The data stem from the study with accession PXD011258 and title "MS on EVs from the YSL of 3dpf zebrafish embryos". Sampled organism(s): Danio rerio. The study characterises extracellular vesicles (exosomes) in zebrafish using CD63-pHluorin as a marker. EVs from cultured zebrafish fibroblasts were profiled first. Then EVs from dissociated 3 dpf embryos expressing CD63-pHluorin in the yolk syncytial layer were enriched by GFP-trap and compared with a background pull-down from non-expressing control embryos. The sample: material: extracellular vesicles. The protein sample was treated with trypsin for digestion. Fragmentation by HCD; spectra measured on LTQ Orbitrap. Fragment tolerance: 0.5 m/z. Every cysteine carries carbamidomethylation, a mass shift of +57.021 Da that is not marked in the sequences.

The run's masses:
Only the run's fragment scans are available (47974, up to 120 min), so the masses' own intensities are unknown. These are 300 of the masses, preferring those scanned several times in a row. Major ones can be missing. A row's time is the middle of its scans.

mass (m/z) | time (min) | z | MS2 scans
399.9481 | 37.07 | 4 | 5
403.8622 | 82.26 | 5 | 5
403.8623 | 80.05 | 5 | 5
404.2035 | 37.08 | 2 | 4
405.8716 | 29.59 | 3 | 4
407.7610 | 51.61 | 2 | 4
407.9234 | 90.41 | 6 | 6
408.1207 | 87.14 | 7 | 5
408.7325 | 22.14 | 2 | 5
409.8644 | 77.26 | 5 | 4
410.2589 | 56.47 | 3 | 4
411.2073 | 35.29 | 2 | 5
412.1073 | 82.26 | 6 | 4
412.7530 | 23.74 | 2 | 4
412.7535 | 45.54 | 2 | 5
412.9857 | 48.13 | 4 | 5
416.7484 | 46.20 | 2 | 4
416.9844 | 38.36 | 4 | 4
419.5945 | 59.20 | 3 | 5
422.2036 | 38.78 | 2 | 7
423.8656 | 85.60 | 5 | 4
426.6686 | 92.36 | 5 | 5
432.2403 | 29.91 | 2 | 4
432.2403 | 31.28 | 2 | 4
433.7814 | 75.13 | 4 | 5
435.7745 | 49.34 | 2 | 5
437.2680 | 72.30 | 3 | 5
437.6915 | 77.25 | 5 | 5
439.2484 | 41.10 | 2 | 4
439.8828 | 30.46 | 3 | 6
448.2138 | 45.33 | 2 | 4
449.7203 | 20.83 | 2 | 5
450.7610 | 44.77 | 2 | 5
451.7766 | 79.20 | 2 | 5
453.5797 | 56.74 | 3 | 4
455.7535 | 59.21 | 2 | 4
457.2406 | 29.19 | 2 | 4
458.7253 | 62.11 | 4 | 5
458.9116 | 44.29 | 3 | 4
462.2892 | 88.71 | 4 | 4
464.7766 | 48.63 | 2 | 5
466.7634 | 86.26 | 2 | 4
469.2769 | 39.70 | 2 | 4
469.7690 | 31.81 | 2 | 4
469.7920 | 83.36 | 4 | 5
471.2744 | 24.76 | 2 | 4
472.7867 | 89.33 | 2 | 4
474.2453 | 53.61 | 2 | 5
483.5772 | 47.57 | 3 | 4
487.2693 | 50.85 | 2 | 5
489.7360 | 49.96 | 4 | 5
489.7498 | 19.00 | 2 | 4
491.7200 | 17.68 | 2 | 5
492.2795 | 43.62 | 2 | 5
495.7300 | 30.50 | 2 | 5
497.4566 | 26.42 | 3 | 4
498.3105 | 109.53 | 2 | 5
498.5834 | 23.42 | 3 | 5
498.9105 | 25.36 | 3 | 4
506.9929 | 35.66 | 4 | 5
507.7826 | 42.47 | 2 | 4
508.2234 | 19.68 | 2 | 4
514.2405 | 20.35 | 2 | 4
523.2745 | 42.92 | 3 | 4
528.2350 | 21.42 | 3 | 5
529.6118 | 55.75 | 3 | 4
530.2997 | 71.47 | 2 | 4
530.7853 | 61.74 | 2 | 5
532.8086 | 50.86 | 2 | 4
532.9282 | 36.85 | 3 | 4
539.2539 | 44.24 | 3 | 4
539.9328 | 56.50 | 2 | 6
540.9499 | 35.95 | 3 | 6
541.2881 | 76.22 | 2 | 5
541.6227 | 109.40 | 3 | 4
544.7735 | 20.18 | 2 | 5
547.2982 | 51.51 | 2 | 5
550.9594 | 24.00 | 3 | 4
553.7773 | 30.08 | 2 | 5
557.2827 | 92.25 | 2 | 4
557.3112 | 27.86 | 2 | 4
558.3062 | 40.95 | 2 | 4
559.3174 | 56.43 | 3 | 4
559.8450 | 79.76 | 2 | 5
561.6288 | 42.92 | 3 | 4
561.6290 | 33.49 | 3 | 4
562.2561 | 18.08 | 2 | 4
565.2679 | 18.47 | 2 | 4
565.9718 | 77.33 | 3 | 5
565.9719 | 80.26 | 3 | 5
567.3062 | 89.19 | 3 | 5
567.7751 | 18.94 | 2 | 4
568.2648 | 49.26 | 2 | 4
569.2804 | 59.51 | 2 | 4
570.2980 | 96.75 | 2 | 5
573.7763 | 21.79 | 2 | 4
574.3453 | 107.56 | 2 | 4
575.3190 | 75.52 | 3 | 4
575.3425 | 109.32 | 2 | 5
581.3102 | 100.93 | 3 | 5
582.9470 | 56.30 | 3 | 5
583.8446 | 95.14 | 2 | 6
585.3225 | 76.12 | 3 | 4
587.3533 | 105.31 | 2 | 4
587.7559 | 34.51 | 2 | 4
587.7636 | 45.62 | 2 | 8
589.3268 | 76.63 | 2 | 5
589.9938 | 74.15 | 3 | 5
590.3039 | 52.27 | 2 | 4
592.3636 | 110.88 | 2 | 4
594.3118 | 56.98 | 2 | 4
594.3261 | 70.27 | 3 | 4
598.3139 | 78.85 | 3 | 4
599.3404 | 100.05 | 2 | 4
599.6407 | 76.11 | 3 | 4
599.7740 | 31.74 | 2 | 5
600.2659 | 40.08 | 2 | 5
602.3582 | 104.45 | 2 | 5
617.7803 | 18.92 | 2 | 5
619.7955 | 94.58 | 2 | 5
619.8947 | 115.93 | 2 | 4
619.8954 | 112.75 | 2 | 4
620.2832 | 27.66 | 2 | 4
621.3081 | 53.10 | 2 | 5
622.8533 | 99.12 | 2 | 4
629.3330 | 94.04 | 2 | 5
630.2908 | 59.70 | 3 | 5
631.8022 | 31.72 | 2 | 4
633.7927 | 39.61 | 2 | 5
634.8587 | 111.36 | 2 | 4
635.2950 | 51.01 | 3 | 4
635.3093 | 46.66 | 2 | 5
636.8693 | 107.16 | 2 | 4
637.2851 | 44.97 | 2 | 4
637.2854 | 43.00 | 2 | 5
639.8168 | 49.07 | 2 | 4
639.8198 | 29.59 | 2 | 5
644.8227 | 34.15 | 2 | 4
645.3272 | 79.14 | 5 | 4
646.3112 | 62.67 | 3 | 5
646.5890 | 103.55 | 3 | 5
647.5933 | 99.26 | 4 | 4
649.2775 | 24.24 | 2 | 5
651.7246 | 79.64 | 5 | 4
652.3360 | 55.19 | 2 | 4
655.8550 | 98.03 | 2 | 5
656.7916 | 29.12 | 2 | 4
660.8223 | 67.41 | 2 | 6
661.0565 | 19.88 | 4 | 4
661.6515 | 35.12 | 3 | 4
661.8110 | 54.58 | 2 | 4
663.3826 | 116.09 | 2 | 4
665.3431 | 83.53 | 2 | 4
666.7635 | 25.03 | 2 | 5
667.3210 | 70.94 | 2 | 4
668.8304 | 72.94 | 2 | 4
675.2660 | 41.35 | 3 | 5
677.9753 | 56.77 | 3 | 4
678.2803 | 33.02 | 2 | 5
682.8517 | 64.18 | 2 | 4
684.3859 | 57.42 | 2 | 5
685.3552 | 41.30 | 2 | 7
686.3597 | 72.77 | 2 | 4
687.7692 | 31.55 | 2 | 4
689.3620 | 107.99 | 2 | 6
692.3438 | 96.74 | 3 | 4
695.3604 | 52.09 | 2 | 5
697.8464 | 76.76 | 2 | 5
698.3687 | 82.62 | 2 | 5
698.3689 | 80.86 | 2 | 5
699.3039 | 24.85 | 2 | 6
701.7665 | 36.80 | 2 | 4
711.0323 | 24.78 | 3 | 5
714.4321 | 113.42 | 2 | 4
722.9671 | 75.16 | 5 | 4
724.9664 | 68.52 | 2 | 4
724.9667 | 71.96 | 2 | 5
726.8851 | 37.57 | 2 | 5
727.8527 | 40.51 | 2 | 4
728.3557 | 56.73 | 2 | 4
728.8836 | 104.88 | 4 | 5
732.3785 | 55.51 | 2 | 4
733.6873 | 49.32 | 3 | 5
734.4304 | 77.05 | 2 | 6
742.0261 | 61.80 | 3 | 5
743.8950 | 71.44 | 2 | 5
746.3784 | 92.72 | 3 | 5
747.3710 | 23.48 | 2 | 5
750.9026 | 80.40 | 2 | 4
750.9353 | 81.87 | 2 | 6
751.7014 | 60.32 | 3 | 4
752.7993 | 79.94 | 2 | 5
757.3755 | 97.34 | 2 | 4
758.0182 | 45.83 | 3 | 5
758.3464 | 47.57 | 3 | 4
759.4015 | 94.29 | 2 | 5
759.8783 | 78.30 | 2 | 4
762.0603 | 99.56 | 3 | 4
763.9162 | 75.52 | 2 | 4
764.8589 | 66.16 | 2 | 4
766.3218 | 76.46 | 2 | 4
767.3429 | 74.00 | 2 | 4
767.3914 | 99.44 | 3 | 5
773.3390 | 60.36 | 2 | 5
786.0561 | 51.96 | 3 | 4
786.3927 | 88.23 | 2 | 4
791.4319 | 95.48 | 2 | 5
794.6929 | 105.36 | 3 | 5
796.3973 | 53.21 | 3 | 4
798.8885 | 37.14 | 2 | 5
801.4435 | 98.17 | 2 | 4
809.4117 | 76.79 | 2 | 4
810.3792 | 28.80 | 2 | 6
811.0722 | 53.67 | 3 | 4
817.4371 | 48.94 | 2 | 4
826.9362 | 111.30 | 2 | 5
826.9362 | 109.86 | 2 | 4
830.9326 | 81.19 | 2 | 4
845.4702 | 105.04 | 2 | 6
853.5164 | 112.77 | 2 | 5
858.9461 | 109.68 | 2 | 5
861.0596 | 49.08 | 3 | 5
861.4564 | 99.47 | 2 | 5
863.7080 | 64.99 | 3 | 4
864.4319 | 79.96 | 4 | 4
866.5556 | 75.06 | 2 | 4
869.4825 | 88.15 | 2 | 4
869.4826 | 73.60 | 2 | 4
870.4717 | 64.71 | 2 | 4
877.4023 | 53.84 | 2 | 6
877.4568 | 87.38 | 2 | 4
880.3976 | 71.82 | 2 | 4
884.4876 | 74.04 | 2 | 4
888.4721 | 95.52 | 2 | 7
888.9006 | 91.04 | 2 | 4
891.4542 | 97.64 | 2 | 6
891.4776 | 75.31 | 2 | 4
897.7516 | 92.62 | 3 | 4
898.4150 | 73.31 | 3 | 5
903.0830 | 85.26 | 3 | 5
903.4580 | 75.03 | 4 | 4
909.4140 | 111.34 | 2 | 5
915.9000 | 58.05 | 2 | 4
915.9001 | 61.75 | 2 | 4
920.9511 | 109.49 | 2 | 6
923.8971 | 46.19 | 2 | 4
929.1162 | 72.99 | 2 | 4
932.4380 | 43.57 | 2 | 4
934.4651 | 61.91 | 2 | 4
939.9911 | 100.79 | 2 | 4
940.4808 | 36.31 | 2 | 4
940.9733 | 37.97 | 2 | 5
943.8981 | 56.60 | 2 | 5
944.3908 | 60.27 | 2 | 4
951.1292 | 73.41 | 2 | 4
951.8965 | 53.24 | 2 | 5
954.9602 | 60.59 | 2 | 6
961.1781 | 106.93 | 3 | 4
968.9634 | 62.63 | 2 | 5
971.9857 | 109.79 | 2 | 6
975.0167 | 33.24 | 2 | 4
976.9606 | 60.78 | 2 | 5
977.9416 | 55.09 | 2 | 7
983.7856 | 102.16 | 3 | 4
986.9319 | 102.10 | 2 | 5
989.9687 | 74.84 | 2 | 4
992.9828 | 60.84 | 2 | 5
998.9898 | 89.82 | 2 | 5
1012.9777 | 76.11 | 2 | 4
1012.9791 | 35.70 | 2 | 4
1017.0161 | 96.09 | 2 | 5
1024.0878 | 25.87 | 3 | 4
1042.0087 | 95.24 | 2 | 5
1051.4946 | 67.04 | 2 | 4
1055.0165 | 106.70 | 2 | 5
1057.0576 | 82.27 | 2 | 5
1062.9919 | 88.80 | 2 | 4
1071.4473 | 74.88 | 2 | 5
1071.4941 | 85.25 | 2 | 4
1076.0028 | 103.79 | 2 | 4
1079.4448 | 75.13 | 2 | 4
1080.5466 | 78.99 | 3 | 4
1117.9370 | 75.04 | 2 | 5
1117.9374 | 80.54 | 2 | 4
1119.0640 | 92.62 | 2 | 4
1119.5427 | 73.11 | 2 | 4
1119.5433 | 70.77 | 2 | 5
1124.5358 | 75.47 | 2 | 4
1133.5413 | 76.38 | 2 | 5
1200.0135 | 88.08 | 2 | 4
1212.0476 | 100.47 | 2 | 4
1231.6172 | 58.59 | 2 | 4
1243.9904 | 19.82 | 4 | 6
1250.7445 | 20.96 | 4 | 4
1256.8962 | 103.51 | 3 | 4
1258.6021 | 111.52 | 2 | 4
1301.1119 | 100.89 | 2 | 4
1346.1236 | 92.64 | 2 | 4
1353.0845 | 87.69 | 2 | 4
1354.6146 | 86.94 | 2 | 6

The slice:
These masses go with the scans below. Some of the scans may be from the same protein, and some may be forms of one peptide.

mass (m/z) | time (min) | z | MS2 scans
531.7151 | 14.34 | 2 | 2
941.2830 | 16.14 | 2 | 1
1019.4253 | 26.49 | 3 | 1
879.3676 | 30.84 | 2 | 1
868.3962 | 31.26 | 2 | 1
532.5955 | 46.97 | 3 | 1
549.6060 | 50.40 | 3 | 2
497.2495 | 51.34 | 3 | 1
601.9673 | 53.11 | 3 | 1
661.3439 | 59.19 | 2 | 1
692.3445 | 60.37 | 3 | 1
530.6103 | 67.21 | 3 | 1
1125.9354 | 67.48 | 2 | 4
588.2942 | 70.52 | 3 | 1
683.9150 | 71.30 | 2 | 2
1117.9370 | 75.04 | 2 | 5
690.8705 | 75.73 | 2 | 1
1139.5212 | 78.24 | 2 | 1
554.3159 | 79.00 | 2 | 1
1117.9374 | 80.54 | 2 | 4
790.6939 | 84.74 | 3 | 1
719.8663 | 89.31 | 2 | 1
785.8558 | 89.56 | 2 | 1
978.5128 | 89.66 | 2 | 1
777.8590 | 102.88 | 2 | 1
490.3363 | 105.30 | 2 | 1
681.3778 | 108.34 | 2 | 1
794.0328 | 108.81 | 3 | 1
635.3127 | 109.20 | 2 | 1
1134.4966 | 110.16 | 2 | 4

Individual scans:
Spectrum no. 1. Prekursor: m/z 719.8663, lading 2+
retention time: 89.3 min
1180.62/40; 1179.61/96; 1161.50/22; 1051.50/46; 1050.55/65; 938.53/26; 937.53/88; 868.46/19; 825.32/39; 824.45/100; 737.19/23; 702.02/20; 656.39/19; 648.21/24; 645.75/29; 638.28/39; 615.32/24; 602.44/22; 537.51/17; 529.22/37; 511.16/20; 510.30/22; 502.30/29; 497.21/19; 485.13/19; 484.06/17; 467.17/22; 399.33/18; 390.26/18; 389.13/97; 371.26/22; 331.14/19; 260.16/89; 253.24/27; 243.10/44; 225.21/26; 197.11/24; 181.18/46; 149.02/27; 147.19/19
Putative IDs:
  MQELLSVQDFTK (0.99)
Ion assignments: 147.19 y1, 243.10 b2-NH3, 260.16 b2, 371.26 b3-H2O, 389.13 b3, 390.26 b3 M+1, 485.13 b4-NH3, 502.30 b4, 510.30 y4, 615.32 b5, 638.28 y5, 824.45 y7, 825.32 y7 M+1, 937.53 y8, 938.53 y8 M+1, 1050.55 y9, 1051.50 y9 M+1, 1179.61 y10, 1180.62 y10 M+1

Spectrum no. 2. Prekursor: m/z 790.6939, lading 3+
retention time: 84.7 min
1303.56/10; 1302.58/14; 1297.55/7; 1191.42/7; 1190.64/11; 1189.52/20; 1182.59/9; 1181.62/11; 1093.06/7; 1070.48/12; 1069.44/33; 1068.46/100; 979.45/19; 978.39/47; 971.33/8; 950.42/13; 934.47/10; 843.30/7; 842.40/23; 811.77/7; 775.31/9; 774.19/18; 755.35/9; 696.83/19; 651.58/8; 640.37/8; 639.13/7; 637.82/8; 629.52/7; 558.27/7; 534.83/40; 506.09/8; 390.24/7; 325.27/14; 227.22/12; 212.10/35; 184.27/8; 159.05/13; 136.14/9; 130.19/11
Putative IDs:
  YEHQSFWPNLPESDYSSVGK (0.90)
Ion assignments: 136.14 Imm-Y, 159.05 Imm-W, 390.24 y4, 534.83 y10²⁺, 558.27 b4, 640.37 y6, 651.58 b10²⁺, 696.83 y13²⁺, 755.35 y7, 842.40 y8, 843.30 y8 M+1, 950.42 a7, 971.33 y9 or y17²⁺, 978.39 b7, 979.45 b7 M+1, 1068.46 y10, 1069.44 y10 M+1, 1181.62 y11, 1182.59 y11 M+1, 1189.52 b9, 1190.64 b9 M+1, 1302.58 b10, 1303.56 b10 M+1

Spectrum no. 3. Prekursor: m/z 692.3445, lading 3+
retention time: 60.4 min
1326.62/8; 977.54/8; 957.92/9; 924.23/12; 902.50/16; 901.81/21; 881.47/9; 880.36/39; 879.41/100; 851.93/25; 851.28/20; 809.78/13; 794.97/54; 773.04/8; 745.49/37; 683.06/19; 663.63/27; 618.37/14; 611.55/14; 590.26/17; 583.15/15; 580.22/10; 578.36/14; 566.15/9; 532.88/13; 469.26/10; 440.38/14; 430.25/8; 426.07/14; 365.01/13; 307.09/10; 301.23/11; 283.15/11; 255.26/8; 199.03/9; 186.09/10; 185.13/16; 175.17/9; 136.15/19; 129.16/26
Putative IDs:
  GSQTLVYFDGKPTGQYTGR (0.99)
Ion assignments: 136.15 Imm-Y, 175.17 y1, 255.26 b3-H2O, 440.38 y8²⁺, 469.26 b5-H2O, 532.88 y10²⁺, 663.63 y12²⁺, 745.49 y13²⁺, 794.97 y14²⁺, 851.93 y15²⁺, 879.41 y8, 880.36 y8 M+1, 901.81 y16²⁺, 1326.62 y12

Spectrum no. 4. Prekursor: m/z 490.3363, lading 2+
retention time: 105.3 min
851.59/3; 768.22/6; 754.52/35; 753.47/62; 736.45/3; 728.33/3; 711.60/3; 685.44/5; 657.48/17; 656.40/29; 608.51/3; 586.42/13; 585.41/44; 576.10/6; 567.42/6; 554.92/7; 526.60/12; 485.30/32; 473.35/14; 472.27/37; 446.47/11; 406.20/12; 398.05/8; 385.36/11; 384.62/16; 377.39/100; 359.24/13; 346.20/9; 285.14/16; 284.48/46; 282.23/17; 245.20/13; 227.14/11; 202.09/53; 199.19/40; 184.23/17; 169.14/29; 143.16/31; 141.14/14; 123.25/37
Putative IDs:
  LLPALLLAR (0.99)
Ion assignments: 199.19 a2, 227.14 b2, 359.24 y3, 377.39 y7²⁺, 472.27 y4, 473.35 y4 M+1, 567.42 y5-H2O, 585.41 y5, 586.42 y5 M+1, 656.40 y6, 736.45 y7-NH3, 753.47 y7, 754.52 y7 M+1

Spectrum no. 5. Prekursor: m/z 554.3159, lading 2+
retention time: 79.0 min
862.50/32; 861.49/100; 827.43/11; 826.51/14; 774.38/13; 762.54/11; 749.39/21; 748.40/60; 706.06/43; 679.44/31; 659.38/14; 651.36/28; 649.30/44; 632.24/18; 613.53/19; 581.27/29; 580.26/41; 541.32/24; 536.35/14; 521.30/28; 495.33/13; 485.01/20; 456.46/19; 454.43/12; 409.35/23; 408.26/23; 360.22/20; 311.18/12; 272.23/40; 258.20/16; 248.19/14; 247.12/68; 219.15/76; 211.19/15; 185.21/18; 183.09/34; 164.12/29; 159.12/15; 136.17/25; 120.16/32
Putative IDs:
  VFLVQICTK (0.99)
Ion assignments: 120.16 Imm-F, 219.15 a2, 247.12 b2, 248.19 y2, 360.22 b3, 408.26 y3, 521.30 y4, 649.30 y5, 748.40 y6, 749.39 y6 M+1, 861.49 y7, 862.50 y7 M+1

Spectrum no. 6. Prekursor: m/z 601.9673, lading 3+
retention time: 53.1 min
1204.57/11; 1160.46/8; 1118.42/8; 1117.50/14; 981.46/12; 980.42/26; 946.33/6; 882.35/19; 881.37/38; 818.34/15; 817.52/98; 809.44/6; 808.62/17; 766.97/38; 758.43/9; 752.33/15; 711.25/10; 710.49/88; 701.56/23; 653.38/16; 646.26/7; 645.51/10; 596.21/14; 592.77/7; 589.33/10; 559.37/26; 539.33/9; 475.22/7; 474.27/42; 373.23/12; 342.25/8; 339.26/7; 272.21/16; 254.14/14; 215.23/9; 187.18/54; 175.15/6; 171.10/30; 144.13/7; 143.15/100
Putative IDs:
  ADTPNNATPVTSYPSLR (0.65)
Ion assignments: 175.15 y1, 187.18 b2, 653.38 y12²⁺, 701.56 y13-H2O²⁺, 710.49 y13²⁺

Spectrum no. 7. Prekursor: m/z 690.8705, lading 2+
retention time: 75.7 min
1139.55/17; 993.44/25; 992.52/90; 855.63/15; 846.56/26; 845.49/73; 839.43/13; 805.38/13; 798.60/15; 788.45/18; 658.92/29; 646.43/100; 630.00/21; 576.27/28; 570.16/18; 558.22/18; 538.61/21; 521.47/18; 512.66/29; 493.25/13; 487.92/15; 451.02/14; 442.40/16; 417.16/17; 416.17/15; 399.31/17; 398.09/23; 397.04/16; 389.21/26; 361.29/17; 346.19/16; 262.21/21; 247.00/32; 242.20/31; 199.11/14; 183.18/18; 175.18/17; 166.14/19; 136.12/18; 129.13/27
Putative IDs:
  AAVM[+15.9949]FGVINTVSR (0.99)
Ion assignments: 175.18 y1, 242.20 b3, 262.21 y2, 361.29 y3, 389.21 b4, 487.92 y9-H2O²⁺, 558.22 y5-H2O, 576.27 y5, 646.43 y12-H2O²⁺, 788.45 y7, 805.38 b8, 845.49 y8, 846.56 y8 M+1, 992.52 y9, 993.44 y9 M+1, 1139.55 y10

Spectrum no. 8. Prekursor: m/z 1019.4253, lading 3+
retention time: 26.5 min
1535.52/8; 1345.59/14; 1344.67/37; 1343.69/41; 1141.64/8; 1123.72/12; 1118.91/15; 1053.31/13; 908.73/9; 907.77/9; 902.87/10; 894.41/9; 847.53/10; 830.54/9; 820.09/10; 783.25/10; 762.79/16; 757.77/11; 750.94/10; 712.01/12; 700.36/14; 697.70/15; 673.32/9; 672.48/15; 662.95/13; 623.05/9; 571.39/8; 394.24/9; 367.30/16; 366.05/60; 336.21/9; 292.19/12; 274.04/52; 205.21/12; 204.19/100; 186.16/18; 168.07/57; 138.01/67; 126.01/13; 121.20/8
Putative IDs: no confident match

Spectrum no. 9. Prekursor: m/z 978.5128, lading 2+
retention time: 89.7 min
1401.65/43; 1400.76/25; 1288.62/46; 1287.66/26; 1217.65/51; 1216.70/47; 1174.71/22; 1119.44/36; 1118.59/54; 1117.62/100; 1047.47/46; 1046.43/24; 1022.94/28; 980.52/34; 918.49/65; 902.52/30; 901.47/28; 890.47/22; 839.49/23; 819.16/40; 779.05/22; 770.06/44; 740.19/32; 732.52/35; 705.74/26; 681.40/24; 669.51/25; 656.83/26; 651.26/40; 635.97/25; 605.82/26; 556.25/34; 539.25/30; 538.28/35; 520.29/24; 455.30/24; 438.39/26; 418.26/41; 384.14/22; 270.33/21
Putative IDs:
  [+42.0106]-VQNATLAVANITNADAATR (0.90)
Ion assignments: 270.33 b2, 384.14 b3, 418.26 y4, 438.39 b4-NH3, 455.30 b4, 538.28 b5-H2O, 556.25 b5, 651.26 b6-H2O, 669.51 b6, 740.19 b7, 819.16 y8, 839.49 b8, 1046.43 y10, 1117.62 y11, 1118.59 y11 M+1, 1216.70 y12, 1287.66 y13, 1400.76 y14

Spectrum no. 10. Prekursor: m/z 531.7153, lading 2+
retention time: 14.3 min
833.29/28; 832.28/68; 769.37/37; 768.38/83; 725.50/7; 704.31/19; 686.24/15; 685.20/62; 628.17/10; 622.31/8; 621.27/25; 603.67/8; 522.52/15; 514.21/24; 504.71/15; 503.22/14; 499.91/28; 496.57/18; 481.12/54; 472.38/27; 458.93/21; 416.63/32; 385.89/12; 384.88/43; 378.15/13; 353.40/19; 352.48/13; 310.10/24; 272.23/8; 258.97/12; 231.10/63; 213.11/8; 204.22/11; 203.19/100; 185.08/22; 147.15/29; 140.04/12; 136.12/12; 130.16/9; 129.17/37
Putative IDs:
  TEM[+15.9949]GM[+15.9949]GNYK (0.99)
Ion assignments: 129.17 y1-H2O, 136.12 Imm-Y, 147.15 y1, 203.19 a2, 213.11 b2-H2O, 231.10 b2, 310.10 y2, 378.15 b3, 416.63 y7²⁺, 481.12 y4, 522.52 precursor-H2O²⁺, 621.27 b6-H2O, 622.31 b6-H2O M+1, 628.17 y5, 685.20 y6, 686.24 y6 M+1, 832.28 y7, 833.29 y7 M+1

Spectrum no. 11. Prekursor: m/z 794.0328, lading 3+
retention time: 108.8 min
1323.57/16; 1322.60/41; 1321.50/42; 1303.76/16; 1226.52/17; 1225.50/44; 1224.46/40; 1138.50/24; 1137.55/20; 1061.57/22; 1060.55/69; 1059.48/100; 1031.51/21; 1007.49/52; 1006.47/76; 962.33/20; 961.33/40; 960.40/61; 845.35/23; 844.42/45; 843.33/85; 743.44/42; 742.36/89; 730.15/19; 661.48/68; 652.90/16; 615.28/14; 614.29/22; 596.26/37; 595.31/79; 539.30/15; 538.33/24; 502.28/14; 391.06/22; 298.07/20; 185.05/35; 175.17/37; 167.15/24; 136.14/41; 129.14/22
Putative IDs:
  KMEIIDDDVPSMYTFGFTDR (0.99)
Ion assignments: 136.14 Imm-Y, 175.17 y1, 298.07 y5²⁺, 391.06 y3, 502.28 b4, 538.33 y4, 595.31 y5, 596.26 y5 M+1, 661.48 y11²⁺, 742.36 y6, 743.44 y6 M+1, 843.33 y7, 844.42 y7 M+1, 960.40 b8, 961.33 b8 M+1, 1006.47 y8, 1007.49 y8 M+1, 1031.51 a9, 1059.48 b9, 1060.55 b9 M+1, 1137.55 y9, 1138.50 b10-H2O, 1224.46 y10, 1321.50 y11, 1322.60 y11 M+1

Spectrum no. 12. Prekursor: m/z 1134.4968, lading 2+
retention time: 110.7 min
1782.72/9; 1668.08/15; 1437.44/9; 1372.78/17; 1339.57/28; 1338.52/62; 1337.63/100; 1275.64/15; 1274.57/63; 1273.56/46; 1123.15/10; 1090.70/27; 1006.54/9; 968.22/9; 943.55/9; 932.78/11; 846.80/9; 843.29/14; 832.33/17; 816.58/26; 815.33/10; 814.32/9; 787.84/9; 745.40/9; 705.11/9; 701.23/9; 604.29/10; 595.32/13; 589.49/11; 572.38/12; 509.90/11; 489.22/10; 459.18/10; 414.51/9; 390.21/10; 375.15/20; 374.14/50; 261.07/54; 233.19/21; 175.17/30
Relative to scan 11, the neutral mass is about 112.10 Da lighter. The peaks in common include scan 11's y1, y5, y7 and y8.
Putative IDs:
  MEIIDDDVPSM[+15.9949]YTFGFTDR (0.90)
Ion assignments: 175.17 y1, 233.19 a2, 261.07 b2, 374.14 b3, 459.18 a4, 595.32 y5, 814.32 b7-H2O, 815.33 b7-NH3, 832.33 b7, 843.29 y7, 1006.54 y8, 1337.63 y11, 1338.52 y11 M+1

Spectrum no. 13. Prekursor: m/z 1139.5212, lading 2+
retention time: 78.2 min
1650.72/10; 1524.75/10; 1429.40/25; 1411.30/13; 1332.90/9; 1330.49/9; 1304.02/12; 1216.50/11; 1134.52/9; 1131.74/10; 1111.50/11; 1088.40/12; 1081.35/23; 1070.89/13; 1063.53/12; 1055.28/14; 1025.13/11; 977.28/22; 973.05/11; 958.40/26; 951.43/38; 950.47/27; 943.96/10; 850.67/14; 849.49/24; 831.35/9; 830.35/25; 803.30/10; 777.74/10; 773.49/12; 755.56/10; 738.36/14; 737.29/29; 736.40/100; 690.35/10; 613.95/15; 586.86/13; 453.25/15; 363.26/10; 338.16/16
Putative IDs:
  SPEEEEEQQEITLPSVDYR (0.90)
Ion assignments: 338.16 y2, 453.25 y3, 736.40 y6, 737.29 y6 M+1, 830.35 b7, 831.35 b7 M+1, 849.49 y7, 850.67 y7 M+1, 950.47 y8, 958.40 b8, 1063.53 y9, 1524.75 b13-H2O

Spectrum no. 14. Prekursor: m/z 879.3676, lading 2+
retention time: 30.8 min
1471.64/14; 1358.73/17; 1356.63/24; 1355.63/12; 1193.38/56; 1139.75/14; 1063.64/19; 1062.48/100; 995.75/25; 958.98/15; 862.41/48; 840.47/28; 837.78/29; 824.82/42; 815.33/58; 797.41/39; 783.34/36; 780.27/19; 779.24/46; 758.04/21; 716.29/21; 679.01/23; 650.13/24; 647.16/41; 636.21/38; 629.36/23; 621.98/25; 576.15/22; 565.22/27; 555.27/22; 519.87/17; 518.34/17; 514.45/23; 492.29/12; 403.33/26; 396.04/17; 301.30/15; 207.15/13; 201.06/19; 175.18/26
Putative IDs:
  AESNYMGKDDEDLDR (0.99)
Ion assignments: 175.18 y1, 201.06 b2, 403.33 y3, 518.34 y4, 565.22 b5, 629.36 y5-H2O, 647.16 y5, 679.01 y11²⁺ or b6-NH3, 779.24 y13²⁺, 1062.48 y9, 1063.64 y9 M+1, 1193.38 y10, 1355.63 b12, 1356.63 y11

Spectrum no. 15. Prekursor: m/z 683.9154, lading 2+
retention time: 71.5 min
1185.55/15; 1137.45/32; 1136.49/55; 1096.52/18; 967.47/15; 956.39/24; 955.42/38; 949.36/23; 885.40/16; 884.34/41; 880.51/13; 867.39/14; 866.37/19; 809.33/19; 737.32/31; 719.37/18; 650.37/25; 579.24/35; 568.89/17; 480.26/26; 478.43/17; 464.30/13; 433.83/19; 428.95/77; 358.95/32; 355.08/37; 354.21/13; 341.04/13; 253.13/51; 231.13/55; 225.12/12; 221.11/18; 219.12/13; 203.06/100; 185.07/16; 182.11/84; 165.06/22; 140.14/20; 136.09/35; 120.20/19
Putative IDs: unknown

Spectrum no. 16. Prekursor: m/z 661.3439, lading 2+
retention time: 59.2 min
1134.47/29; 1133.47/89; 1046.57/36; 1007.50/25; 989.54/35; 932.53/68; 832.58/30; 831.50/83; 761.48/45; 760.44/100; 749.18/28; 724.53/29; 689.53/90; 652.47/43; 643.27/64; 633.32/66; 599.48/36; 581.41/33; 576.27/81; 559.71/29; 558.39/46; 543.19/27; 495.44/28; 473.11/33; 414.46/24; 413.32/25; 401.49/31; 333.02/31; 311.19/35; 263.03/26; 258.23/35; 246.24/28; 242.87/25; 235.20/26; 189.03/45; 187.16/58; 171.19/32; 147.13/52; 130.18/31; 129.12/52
Putative IDs: unknown

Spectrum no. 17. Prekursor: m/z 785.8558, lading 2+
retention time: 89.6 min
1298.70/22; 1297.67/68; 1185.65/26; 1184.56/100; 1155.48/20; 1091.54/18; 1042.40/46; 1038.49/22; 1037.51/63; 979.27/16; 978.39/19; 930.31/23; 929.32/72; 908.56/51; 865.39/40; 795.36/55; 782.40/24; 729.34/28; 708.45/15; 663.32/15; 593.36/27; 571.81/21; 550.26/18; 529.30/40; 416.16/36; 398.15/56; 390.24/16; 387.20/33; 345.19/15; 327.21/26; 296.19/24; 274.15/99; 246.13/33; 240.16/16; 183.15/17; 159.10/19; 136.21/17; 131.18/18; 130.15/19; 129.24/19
Putative IDs:
  [+42.0106]-ASGSALIFDEEM[+15.9949]SR (0.90)
Ion assignments: 183.15 b2-H2O, 240.16 b3-H2O, 327.21 b4-H2O, 345.19 b4, 398.15 b5-H2O, 416.16 b5, 529.30 b6, 729.34 y13²⁺, 782.40 y6, 929.32 y7, 930.31 y7 M+1, 1042.40 y8, 1155.48 y9

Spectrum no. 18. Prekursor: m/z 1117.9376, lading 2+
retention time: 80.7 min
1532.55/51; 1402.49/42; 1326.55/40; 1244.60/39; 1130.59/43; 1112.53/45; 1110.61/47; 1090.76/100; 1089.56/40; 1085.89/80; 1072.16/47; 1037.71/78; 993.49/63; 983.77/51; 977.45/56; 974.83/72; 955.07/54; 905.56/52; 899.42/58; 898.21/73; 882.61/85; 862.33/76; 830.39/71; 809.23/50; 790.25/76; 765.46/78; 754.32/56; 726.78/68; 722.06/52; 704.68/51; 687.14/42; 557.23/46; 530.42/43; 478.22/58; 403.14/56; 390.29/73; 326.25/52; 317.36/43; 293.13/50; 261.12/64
Putative IDs:
  M[+15.9949]IEISNECMNVCEMGMDR (0.90)
Ion assignments: 261.12 b2, 390.29 b3, 478.22 y4, 898.21 y7, 993.49 b8, 1402.49 y11

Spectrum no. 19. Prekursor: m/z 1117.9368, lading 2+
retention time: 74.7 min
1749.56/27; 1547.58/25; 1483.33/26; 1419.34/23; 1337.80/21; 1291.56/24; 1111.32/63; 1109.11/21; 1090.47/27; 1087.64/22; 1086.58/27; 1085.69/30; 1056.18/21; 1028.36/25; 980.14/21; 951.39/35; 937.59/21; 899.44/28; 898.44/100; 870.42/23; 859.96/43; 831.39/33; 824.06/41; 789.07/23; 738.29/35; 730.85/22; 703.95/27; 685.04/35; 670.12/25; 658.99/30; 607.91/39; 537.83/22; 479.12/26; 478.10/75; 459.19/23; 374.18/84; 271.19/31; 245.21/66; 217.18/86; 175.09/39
Putative IDs:
  MIEISNECM[+15.9949]NVCEMGMDR (0.99)
Ion assignments: 175.09 y1, 217.18 a2, 245.21 b2, 374.18 b3, 459.19 a4, 478.10 y4, 479.12 y4 M+1, 670.12 b6-H2O, 738.29 y6, 831.39 y13²⁺, 898.44 y7, 899.44 y7 M+1, 1109.11 precursor-H2O²⁺, 1111.32 y9, 1337.80 b11, 1547.58 y12

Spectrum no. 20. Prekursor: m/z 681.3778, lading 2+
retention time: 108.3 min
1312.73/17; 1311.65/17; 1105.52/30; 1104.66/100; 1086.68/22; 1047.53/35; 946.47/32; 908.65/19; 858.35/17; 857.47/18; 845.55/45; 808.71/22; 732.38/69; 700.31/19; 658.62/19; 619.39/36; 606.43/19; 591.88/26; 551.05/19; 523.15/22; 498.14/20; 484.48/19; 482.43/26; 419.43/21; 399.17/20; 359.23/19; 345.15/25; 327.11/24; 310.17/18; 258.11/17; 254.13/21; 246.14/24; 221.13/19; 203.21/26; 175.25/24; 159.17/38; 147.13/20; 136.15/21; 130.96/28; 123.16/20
Putative IDs:
  SAVGTTLLMELAR (0.99)
Ion assignments: 130.96 a2, 159.17 b2, 175.25 y1, 246.14 y2, 258.11 b3, 359.23 y3, 619.39 y5, 732.38 y6, 845.55 y7, 946.47 y8, 1047.53 y9, 1086.68 y10-H2O, 1104.66 y10, 1105.52 y10 M+1

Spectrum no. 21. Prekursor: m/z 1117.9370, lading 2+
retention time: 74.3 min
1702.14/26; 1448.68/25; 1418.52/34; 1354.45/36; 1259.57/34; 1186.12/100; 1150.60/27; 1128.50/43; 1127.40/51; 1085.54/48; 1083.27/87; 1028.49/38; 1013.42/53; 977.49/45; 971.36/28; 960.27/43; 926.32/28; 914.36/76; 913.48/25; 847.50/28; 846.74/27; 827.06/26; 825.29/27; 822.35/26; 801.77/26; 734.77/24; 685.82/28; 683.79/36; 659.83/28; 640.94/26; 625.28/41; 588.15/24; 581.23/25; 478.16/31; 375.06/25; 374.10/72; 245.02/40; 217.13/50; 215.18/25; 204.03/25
Same precursor as scan 19 and at about the same time. A modification may sit on another residue here, which would move the fragments between the two sites. Recurring here: scan 19's b2, b3 and y4.
Putative IDs:
  MIEISNECMNVCEM[+15.9949]GMDR (0.85)
  MIEISNECMNVCEMGM[+15.9949]DR (0.10)
Localization is not certain.
Ion assignments (first sequence): 217.13 a2, 245.02 b2, 374.10 b3, 375.06 b3 M+1, 478.16 y4, 625.28 y5, 822.35 y13-H2O²⁺, 914.36 y7, 977.49 b8, 1013.42 y8, 1127.40 y9, 1128.50 y9 M+1, 1418.52 y11

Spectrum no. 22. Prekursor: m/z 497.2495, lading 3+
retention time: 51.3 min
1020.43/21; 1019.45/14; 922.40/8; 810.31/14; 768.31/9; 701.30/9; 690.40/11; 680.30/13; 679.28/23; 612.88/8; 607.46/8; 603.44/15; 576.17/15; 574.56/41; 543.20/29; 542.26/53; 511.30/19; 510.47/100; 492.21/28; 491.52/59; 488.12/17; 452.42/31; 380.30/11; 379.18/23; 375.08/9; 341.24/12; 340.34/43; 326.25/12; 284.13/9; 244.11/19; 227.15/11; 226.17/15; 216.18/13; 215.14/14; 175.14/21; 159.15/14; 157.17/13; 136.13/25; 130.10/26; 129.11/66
Putative IDs:
  ENVKPGWHYFGR (0.99)
Ion assignments: 136.13 Imm-Y, 157.17 y1-H2O, 159.15 Imm-W, 175.14 y1, 215.14 y2-NH3, 244.11 b2, 340.34 y5²⁺, 379.18 y3, 491.52 precursor-H2O³⁺, 510.47 y8²⁺, 542.26 y4, 574.56 y9²⁺, 679.28 y5, 680.30 y5 M+1, 922.40 y7, 1019.45 y8

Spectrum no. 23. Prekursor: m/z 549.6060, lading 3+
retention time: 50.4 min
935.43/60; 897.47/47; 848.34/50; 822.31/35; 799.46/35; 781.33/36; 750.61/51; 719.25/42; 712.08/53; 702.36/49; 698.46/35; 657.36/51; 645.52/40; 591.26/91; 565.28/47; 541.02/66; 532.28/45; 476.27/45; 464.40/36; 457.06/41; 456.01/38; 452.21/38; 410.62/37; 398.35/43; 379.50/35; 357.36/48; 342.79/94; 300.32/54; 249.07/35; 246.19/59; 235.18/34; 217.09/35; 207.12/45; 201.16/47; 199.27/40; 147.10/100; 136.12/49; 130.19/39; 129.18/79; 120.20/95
Putative IDs:
  FSVHQLSEQDTEVK (0.99)
Ion assignments: 120.20 Imm-F, 147.10 y1, 207.12 a2, 217.09 b2-H2O, 235.18 b2, 246.19 y2, 300.32 b5²⁺, 476.27 y4, 591.26 y5, 657.36 y11²⁺, 719.25 y6, 799.46 b7, 848.34 y7, 935.43 y8

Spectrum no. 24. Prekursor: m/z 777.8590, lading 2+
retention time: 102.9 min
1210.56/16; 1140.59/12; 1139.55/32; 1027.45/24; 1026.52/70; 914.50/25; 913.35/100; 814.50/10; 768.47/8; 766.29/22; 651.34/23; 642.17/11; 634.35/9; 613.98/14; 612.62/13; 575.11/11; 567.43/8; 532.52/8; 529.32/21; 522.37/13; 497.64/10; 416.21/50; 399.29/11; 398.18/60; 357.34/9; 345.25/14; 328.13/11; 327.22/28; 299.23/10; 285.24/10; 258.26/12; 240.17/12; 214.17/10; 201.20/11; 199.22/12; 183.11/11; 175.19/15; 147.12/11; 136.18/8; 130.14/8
Against scan 17, this peptide measures about 15.99 Da lighter. Recurring here: that scan's b4, b5 and b6. Moved by the same mass: scan 17's y6 to 766.29, y7 to 913.35, y8 to 1026.52, y9 to 1139.55.
Putative IDs:
  [+42.0106]-ASGSALIFDEEMSR (0.99)
Ion assignments: 175.19 y1, 183.11 b2-H2O, 201.20 b2, 240.17 b3-H2O, 258.26 b3, 327.22 b4-H2O, 345.25 b4, 398.18 b5-H2O, 399.29 b5-H2O M+1, 416.21 b5, 522.37 y4, 529.32 b6, 634.35 y5-NH3, 642.17 b7, 651.34 y5, 766.29 y6, 913.35 y7, 914.50 y7 M+1, 1026.52 y8, 1027.45 y8 M+1, 1139.55 y9, 1140.59 y9 M+1, 1210.56 y10

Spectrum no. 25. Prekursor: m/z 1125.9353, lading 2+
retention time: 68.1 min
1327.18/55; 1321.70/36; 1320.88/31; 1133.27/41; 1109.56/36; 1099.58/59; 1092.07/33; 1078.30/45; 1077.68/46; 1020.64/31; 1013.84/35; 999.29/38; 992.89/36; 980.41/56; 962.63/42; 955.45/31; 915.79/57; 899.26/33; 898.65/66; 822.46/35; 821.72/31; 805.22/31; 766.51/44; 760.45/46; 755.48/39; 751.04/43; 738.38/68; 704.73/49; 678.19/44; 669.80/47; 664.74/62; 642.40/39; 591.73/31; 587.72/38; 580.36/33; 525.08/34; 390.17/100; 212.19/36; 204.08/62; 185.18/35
Relative to scan 19, this peptide measures about 16.00 Da heavier. The peaks in common include that scan's y6 and y7. Moved by the same mass: that scan's b3 to 390.17.
Putative IDs:
  M[+15.9949]IEISNECM[+15.9949]NVCEMGMDR (0.60)
Ion assignments: 390.17 b3, 704.73 b6, 738.38 y6, 898.65 y7

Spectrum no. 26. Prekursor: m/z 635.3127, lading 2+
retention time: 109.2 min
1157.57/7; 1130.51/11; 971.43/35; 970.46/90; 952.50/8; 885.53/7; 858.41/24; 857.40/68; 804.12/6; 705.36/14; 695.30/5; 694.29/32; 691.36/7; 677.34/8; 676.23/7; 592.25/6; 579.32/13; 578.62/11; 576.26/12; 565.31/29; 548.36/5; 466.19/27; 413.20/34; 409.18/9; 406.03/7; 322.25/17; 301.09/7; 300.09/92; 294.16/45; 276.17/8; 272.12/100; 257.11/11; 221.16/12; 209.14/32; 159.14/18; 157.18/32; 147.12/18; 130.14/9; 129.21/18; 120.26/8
Putative IDs:
  [+26.0157]-ICLYEVGDFK (0.90)
Ion assignments: 120.26 Imm-F, 129.21 y1-H2O, 147.12 y1, 272.12 a2, 276.17 y2-H2O, 294.16 y2, 300.09 b2, 409.18 y3, 413.20 b3, 466.19 y4, 565.31 y5, 576.26 b4, 676.23 y6-H2O, 677.34 y6-NH3 or a5, 694.29 y6, 695.30 y6 M+1, 705.36 b5, 857.40 y7, 858.41 y7 M+1, 952.50 y8-H2O, 970.46 y8, 971.43 y8 M+1, 1130.51 y9

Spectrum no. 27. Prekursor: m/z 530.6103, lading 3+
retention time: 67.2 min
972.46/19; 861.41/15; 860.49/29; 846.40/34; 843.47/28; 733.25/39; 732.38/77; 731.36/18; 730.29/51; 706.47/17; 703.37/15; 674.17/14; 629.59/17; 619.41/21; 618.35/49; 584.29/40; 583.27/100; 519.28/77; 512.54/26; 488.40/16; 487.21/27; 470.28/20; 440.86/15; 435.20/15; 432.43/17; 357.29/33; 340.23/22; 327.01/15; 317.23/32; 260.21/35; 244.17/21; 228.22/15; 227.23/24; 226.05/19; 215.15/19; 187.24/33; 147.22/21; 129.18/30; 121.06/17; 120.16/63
Putative IDs:
  KDPELFQNVSDGLK (0.99)
Ion assignments: 120.16 Imm-F, 129.18 y1-H2O, 147.22 y1, 226.05 b2-H2O, 244.17 b2, 260.21 y2, 317.23 y3, 470.28 b4, 487.21 b8²⁺, 519.28 y5, 583.27 b5, 584.29 b5 M+1, 618.35 y6, 619.41 y6 M+1, 674.17 y12²⁺, 730.29 b6, 732.38 y7, 733.25 y7 M+1, 843.47 y8-NH3, 860.49 y8, 861.41 y8 M+1, 972.46 b8

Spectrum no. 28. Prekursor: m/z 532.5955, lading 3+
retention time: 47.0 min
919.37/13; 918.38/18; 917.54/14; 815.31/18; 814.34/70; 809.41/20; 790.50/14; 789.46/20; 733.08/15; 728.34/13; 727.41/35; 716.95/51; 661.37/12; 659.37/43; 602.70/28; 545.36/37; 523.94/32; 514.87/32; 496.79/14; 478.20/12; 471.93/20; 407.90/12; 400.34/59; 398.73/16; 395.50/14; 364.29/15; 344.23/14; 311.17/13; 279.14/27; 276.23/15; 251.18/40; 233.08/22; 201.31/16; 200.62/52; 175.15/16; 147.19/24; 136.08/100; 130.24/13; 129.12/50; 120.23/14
Putative IDs:
  YDLDFKSPDDPKR (0.99)
Ion assignments: 120.23 Imm-F, 136.08 Imm-Y, 175.15 y1, 200.62 y3²⁺, 251.18 a2, 279.14 b2, 364.29 y6²⁺ or a3, 398.73 y7-H2O²⁺, 400.34 y3, 407.90 y7²⁺, 471.93 y8²⁺, 545.36 y9²⁺, 602.70 y10²⁺, 659.37 y11²⁺, 716.95 y12²⁺, 727.41 y6, 728.34 y6 M+1, 814.34 y7, 815.31 y7 M+1

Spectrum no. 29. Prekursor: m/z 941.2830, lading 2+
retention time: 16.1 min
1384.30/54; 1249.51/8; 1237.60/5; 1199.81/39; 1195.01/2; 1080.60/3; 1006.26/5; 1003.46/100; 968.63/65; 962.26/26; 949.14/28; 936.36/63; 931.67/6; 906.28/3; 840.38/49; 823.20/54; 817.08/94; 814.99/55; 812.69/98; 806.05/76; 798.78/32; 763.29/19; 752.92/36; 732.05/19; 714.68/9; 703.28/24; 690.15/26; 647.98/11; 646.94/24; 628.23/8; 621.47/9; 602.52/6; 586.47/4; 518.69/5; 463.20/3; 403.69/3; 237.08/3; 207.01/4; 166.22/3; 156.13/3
Putative IDs: unidentified

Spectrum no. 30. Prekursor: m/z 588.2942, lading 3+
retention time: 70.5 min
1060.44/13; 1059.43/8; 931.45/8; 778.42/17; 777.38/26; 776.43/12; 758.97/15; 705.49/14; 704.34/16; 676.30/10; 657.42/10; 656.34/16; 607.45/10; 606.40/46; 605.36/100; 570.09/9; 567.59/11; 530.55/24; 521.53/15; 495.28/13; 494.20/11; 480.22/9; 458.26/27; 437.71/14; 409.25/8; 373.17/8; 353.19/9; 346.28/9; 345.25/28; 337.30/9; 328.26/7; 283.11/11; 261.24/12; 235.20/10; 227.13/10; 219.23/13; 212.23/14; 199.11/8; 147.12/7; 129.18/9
Putative IDs:
  NTHCYTPNAVFIVAR (0.99)
Ion assignments: 199.11 b2-NH3, 328.26 y3-NH3, 345.25 y3, 353.19 b3, 437.71 b7²⁺, 458.26 y4, 530.55 b9²⁺, 605.36 y5, 606.40 y5 M+1, 676.30 b5, 704.34 y6, 777.38 b6, 778.42 b6 M+1, 1059.43 b9

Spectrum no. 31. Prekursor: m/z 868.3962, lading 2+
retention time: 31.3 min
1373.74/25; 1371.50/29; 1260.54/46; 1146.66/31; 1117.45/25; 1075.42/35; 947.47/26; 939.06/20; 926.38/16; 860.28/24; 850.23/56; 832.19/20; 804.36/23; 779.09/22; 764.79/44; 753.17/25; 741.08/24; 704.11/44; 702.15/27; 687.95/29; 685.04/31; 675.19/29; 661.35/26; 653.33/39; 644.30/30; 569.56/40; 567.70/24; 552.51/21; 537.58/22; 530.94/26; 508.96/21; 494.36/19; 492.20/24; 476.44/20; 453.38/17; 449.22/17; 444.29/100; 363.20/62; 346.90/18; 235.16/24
Putative IDs:
  M[+15.9949]SQLNAQDDSSVPEAK (0.99)
Ion assignments: 235.16 b2, 363.20 b3, 444.29 y4, 476.44 b4, 644.30 b6-NH3, 661.35 b6, 947.47 y9, 1075.42 y10, 1146.66 y11, 1260.54 y12, 1373.74 y13

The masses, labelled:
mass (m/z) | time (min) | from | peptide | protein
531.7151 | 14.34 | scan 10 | TEM[+15.9949]GM[+15.9949]GNYK | crybb1l2
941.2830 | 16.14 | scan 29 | not assigned | -
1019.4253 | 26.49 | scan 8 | not assigned | -
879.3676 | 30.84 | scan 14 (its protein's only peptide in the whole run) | AESNYMGKDDEDLDR | tspan6 (rests on one peptide)
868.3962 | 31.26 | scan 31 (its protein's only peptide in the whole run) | M[+15.9949]SQLNAQDDSSVPEAK | slc1a5 (rests on one peptide)
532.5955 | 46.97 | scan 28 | YDLDFKSPDDPKR | eno3
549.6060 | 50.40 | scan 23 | FSVHQLSEQDTEVK | itgav
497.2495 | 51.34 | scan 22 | ENVKPGWHYFGR | hhatla
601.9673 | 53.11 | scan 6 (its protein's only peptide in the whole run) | ADTPNNATPVTSYPSLR (uncertain) | ryk, if the peptide is right (rests on one peptide)
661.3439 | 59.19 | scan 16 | not assigned | -
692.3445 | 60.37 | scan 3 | GSQTLVYFDGKPTGQYTGR | f11r.1
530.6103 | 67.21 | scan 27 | KDPELFQNVSDGLK | ehd1a
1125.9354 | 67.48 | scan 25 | M[+15.9949]IEISNECM[+15.9949]NVCEMGMDR (uncertain) | crybb1l2, if the peptide is right
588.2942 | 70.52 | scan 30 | NTHCYTPNAVFIVAR | si:dkeyp-98a7.7
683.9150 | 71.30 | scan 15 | not assigned | -
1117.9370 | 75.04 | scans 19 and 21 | MIEISNECM[+15.9949]NVCEMGMDR | crybb1l2
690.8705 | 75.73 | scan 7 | AAVM[+15.9949]FGVINTVSR | hhatla
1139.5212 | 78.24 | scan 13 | SPEEEEEQQEITLPSVDYR | lman2lb
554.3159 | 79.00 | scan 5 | VFLVQICTK | hdac10
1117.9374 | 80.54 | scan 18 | M[+15.9949]IEISNECMNVCEMGMDR | crybb1l2
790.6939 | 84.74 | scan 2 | YEHQSFWPNLPESDYSSVGK | hdac10
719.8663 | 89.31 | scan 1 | MQELLSVQDFTK | ehd1a
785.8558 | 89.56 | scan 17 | [+42.0106]-ASGSALIFDEEM[+15.9949]SR | hdac10
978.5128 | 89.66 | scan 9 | [+42.0106]-VQNATLAVANITNADAATR | stom
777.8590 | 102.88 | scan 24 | [+42.0106]-ASGSALIFDEEMSR | hdac10
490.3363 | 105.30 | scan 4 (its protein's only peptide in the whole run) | LLPALLLAR | slc29a1b (rests on one peptide)
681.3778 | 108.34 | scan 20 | SAVGTTLLMELAR | tfr1b
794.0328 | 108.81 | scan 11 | KMEIIDDDVPSMYTFGFTDR | crybb1l2
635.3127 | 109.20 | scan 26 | [+26.0157]-ICLYEVGDFK | crybb1l2
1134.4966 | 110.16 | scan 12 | MEIIDDDVPSM[+15.9949]YTFGFTDR | crybb1l2

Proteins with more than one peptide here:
- Scans 1 and 27: 2 peptides of EH domain-containing protein 1a isoform X1 (ehd1a, A0AC58H618). These scans cover residues 11-24 and 357-368 of its 533 residues.
- Scans 2, 5, 17 and 24: 3 peptides of Polyamine deacetylase HDAC10 (hdac10, F1QCV2). These scans cover residues 2-15, 199-218 and 529-537 of its 675 residues.
- Scans 7 and 22: 2 peptides of Hedgehog acyltransferase like, a isoform X1 (hhatla, A0AC58GJZ3). These scans cover residues 45-56 and 310-322 of its 518 residues.
- Scans 10, 11, 12, 18, 19, 21 and 26: 5 peptides of Crystallin, beta B1,-like 2 (crybb1l2, A7E2K5). These scans cover residues 25-33, 46-63, 124-133 and 136-155 of its 221 residues. Scan 25 may belong here too.